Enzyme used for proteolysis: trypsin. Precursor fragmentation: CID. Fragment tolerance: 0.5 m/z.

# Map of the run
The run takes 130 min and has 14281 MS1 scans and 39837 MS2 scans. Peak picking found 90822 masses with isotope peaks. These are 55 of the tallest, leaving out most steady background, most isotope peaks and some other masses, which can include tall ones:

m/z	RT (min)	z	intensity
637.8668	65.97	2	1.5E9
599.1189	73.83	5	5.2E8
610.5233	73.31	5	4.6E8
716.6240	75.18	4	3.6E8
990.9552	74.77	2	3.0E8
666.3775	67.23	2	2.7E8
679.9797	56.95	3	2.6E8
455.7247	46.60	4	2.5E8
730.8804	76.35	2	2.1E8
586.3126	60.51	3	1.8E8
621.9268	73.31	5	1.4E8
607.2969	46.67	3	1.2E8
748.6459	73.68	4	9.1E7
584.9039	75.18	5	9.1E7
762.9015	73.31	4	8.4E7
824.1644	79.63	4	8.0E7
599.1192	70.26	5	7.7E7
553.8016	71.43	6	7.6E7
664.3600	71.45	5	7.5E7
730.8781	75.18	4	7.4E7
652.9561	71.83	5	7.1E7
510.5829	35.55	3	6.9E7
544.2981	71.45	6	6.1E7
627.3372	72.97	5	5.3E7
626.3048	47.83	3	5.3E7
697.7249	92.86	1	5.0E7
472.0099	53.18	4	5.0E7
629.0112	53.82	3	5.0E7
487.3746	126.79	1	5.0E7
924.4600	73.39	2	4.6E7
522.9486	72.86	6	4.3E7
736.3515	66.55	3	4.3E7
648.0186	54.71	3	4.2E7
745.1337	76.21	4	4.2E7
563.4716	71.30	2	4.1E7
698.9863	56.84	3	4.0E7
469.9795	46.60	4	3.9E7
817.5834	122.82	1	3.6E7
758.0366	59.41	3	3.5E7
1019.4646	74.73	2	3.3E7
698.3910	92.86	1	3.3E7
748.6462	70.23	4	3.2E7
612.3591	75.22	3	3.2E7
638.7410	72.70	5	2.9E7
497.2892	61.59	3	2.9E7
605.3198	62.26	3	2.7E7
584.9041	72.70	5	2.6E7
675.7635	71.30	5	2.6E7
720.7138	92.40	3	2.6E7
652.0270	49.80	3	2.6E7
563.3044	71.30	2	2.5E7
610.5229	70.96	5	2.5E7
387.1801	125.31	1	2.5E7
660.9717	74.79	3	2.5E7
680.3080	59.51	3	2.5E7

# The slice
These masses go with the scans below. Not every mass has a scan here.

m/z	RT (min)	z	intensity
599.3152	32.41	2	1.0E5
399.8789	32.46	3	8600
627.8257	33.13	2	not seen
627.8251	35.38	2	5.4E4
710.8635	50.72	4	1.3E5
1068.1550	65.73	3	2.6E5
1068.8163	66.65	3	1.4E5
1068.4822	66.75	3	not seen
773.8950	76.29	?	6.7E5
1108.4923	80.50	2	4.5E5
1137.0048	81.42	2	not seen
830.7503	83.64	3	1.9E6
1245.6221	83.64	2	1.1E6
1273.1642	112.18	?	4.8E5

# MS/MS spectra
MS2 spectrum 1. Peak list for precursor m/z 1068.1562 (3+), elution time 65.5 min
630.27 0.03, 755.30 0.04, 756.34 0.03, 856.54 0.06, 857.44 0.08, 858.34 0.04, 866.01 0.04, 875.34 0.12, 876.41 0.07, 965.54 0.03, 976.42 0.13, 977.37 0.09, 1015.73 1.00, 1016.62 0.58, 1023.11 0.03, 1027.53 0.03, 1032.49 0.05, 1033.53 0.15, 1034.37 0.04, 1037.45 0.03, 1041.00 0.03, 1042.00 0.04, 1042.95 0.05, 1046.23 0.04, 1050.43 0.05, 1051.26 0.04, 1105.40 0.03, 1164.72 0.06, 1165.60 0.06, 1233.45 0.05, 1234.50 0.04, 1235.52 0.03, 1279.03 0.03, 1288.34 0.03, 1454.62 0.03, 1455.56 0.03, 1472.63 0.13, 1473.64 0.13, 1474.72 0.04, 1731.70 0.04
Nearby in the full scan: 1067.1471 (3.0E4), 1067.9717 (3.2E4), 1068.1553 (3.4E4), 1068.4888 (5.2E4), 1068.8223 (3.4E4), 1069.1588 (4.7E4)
Assignment: SSVDIQSPEGGDNSVPLSSIEQTPNEESSNV [low, 60%]
Peaks accounted for:
1472.63,b15
976.42,y9
1473.64,b15 13C
875.34,y8
977.37,y9 13C
857.44,y8-H2O
1164.72,b23(2+)
1233.45,y11
1234.50,y11 13C
1454.62,b15-H2O
630.27,b6
1041.00,b21-H2O(2+)

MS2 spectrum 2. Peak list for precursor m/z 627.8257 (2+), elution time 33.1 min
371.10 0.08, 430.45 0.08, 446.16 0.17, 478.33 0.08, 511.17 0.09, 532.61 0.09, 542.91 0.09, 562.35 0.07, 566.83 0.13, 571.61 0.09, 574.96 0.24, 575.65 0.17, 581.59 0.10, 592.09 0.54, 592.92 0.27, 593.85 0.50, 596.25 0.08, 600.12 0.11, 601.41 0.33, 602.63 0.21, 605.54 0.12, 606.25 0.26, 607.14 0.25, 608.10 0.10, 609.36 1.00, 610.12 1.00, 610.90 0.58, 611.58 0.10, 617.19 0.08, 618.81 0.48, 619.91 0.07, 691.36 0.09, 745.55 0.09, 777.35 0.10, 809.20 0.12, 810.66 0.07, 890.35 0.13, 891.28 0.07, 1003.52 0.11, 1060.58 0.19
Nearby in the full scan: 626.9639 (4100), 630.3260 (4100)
Assignment: (cam)-HGLLESDVTAR [low, 55%]; else H(cam)GLLESDVTAR [very low, 30%]
These differ only in where the modification sits.
Peaks accounted for (top candidate):
618.81,precursor-H2O(2+)
1060.58,y10
446.16,y4
890.35,y8 or b8-H2O
809.20,b7
1003.52,y9
777.35,y7
478.33,b4

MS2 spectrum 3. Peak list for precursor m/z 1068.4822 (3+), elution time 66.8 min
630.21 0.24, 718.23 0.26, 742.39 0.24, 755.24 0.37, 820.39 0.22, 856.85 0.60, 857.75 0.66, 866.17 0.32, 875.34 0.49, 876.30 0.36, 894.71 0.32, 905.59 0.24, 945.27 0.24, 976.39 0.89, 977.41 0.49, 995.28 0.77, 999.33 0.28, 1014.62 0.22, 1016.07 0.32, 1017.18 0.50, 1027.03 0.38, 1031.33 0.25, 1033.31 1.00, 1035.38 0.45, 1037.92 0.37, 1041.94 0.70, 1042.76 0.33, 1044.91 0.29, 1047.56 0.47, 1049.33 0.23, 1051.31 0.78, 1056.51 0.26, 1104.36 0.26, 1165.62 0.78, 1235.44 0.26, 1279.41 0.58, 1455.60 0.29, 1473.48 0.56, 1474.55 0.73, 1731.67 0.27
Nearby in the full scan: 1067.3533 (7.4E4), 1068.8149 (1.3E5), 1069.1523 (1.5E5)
Assignment: SSVDIQSPEGGDN(deam)SVPLSSIEQTPNEESSNV [very low, 30%]; else SSVDIQ(deam)SPEGGDNSVPLSSIEQTPNEESSNV [very low, 15%]
These differ only in where the modification sits.
Peaks accounted for (top candidate):
976.39,y9
1473.48,b15
977.41,y9 13C
875.34,y8
1455.60,b15-H2O
1104.36,y10
630.21,b6

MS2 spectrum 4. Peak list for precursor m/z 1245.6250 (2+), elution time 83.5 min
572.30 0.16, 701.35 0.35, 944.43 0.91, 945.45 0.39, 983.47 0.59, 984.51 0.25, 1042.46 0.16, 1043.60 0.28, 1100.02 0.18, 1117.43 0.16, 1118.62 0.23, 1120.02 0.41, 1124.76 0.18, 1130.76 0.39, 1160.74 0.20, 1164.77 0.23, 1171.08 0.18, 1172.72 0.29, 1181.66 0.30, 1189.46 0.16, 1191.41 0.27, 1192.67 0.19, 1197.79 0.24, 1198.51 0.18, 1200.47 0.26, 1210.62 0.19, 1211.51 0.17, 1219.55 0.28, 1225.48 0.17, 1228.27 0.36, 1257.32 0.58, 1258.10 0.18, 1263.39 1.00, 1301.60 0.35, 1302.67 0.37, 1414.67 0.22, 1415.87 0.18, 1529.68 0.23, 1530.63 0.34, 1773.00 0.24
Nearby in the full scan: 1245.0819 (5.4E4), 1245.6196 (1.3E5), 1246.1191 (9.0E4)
Assignment: QEAFLENEDLGNSVGSVEALLQK [very high, 99%]
Peaks accounted for:
944.43,y9
945.45,y9 13C
1130.76,y11
701.35,y6
1301.60,y13
1181.66,y22(2+)
1043.60,y10
1773.00,y17
1529.68,y15
1414.67,y14
1189.46,b10
1117.43,y21(2+)
572.30,y5

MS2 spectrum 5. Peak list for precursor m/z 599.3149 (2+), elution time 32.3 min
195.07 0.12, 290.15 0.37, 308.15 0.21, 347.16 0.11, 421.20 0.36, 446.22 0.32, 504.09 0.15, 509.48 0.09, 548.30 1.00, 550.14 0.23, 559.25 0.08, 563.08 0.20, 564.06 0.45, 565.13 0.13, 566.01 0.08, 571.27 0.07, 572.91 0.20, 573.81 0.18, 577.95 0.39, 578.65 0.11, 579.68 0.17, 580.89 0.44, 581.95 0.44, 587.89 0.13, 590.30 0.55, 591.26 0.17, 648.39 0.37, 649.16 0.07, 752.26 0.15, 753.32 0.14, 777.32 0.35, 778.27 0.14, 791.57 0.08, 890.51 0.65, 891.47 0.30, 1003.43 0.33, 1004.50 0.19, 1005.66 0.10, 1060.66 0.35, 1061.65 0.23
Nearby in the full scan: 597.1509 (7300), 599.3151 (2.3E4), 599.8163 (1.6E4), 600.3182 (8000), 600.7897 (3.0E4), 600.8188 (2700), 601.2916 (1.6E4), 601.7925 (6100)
Assignment: HGLLESDVTAR [very high, 99%]
Peaks accounted for:
890.51,y8
590.30,precursor-H2O(2+)
290.15,b3-H2O
648.39,y6
421.20,b4
777.32,y7
1060.66,y10
1003.43,y9
446.22,y4
891.47,y8 13C
1061.65,y10 13C
550.14,b5
308.15,b3
1004.50,y9 13C
752.26,b7
778.27,y7 13C
195.07,b2
347.16,y3

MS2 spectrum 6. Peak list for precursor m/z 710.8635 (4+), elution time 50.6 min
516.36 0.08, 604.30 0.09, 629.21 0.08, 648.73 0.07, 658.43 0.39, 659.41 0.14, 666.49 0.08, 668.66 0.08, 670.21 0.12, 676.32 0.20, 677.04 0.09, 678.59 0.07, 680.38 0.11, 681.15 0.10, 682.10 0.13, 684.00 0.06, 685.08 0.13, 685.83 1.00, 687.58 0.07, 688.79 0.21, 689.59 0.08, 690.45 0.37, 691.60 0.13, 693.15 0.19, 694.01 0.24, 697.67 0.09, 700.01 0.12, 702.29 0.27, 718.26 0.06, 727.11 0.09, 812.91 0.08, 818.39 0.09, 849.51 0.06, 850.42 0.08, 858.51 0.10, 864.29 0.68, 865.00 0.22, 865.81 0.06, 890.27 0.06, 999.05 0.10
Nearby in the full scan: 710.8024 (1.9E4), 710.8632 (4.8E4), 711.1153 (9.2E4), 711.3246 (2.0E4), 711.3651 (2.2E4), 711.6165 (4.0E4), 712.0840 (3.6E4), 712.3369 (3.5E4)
Assignment: no confident match

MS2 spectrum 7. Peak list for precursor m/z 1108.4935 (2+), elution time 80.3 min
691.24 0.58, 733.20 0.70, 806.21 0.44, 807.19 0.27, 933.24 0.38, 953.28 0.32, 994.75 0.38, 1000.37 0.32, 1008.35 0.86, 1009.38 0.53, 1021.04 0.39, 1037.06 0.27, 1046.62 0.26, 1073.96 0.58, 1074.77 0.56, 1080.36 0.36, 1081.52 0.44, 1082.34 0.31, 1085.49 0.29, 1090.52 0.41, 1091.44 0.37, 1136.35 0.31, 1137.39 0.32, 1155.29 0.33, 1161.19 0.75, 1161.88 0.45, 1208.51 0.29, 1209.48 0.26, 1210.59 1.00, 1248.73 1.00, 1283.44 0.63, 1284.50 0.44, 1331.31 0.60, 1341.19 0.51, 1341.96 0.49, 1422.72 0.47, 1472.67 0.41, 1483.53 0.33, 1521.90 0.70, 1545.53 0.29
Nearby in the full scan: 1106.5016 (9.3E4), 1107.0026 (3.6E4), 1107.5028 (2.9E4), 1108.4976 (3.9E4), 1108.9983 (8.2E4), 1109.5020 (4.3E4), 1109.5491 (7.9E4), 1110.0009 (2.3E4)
Assignment: DLQDAENFFQFQGDADDLK [high, 90%]
Peaks accounted for:
1008.35,y9
733.20,y7
1283.44,y11
1009.38,y9 13C
1284.50,y11 13C
933.24,b8
1080.36,b9
1483.53,b12
1136.35,y10
1208.51,b10
1209.48,b10 13C

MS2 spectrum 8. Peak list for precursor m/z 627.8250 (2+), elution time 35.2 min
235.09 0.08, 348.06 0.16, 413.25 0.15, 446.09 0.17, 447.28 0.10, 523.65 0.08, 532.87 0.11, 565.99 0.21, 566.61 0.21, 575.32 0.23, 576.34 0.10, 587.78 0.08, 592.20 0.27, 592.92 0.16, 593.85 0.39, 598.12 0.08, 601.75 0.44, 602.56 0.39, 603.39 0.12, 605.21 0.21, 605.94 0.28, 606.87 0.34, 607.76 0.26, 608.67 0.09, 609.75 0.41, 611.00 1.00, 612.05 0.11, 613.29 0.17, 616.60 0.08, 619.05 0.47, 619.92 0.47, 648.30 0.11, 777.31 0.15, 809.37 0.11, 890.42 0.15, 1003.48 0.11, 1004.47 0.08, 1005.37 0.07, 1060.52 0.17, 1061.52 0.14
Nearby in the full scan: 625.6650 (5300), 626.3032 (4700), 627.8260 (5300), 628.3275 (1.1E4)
Compared with scan 5, this peptide measures about 57.02 Da heavier. Recurring here: that scan's y4, y6, y7, y8, y9 and y10. Moved by the same mass: scan 5's b7 to 809.37.
Assignment: (cam)-HGLLESDVTAR [low, 60%]; else H(cam)GLLESDVTAR [very low, 30%]
These differ only in where the modification sits.
Peaks accounted for (top candidate):
619.05,precursor-H2O(2+)
446.09,y4
1060.52,y10
777.31,y7
890.42,y8
1061.52,y10 13C
648.30,y6
1003.48,y9
809.37,b7
1004.47,y9 13C
235.09,b2-NH3

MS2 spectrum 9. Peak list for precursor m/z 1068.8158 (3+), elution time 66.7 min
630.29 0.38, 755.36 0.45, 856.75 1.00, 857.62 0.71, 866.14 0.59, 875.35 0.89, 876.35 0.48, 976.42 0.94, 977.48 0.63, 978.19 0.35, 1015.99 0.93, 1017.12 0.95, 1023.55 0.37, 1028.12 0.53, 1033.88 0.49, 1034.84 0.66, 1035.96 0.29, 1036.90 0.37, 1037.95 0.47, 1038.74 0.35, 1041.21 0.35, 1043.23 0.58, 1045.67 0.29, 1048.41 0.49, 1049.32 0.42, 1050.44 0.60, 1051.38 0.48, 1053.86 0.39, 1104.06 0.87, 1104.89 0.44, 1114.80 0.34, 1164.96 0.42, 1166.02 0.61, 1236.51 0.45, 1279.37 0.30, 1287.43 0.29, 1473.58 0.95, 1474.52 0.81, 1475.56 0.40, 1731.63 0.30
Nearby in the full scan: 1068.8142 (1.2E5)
Assignment: SSVDIQSPEGGDN(deam)SVPLSSIEQTPNEESSNV as its M+1 isotope [low, 55%]
Peaks accounted for:
1473.58,b15
976.42,y9
875.35,y8
1474.52,b15 13C
977.48,y9 13C
1050.44,b21(2+)
876.35,y8 13C
1164.96,b23(2+)
630.29,b6
1114.80,b22(2+)
1287.43,b13

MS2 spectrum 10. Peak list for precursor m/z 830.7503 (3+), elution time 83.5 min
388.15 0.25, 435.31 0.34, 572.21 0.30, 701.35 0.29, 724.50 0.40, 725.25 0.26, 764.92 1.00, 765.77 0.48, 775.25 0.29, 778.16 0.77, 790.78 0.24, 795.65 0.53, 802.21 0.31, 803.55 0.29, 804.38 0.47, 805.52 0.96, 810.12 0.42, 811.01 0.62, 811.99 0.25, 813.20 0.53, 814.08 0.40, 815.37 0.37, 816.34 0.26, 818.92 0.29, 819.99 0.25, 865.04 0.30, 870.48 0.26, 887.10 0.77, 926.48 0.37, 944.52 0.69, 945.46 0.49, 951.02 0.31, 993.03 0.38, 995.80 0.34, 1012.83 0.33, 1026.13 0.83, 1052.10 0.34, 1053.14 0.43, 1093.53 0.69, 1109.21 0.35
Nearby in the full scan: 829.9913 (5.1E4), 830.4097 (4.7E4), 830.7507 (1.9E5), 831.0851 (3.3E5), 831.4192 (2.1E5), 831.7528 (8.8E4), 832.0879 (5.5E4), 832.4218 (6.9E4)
Assignment: QEAFLENEDLGNSVGSVEALLQK [high, 90%]
Peaks accounted for:
887.10,y17(2+)
944.52,y9
945.46,y9 13C
724.50,b13(2+)
1052.10,b20(2+)
995.80,b19(2+)
802.21,b15(2+)
572.21,y5 or b5-NH3
701.35,y6
870.48,y8-NH3
388.15,y3

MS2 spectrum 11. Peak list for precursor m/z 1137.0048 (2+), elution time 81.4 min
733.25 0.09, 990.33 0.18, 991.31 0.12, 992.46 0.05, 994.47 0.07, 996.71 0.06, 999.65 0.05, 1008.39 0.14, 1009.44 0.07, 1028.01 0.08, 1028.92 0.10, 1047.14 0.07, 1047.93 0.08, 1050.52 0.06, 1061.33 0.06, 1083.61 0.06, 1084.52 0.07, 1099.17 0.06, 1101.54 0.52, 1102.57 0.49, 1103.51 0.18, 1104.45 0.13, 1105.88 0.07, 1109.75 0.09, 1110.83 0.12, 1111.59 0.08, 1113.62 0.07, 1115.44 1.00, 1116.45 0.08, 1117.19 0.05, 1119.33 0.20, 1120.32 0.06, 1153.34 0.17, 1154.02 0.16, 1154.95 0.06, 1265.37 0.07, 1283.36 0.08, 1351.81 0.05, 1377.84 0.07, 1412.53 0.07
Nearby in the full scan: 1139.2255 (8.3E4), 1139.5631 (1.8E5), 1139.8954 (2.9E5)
Assignment: (cam)-DLQDAENFFQFQGDADDLK [very low, 30%]
Peaks accounted for:
1119.33,b9-H2O or y10-NH3
990.33,b8
1008.39,y9
991.31,b8 13C
733.25,y7
1412.53,b11
994.47,y17(2+)
1009.44,y9 13C

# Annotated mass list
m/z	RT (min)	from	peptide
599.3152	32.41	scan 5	HGLLESDVTAR
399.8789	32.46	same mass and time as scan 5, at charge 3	HGLLESDVTAR
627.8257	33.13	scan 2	(cam)-HGLLESDVTAR (site uncertain)
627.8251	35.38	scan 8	(cam)-HGLLESDVTAR (site uncertain)
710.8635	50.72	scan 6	unassigned
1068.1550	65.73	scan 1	SSVDIQSPEGGDNSVPLSSIEQTPNEESSNV (uncertain)
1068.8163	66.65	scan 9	SSVDIQSPEGGDN(deam)SVPLSSIEQTPNEESSNV as its M+1 isotope (uncertain)
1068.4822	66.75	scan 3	SSVDIQSPEGGDN(deam)SVPLSSIEQTPNEESSNV (only a guess)
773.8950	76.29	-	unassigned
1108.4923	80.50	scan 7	DLQDAENFFQFQGDADDLK
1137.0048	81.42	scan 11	(cam)-DLQDAENFFQFQGDADDLK (only a guess)
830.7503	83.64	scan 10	QEAFLENEDLGNSVGSVEALLQK
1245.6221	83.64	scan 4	QEAFLENEDLGNSVGSVEALLQK
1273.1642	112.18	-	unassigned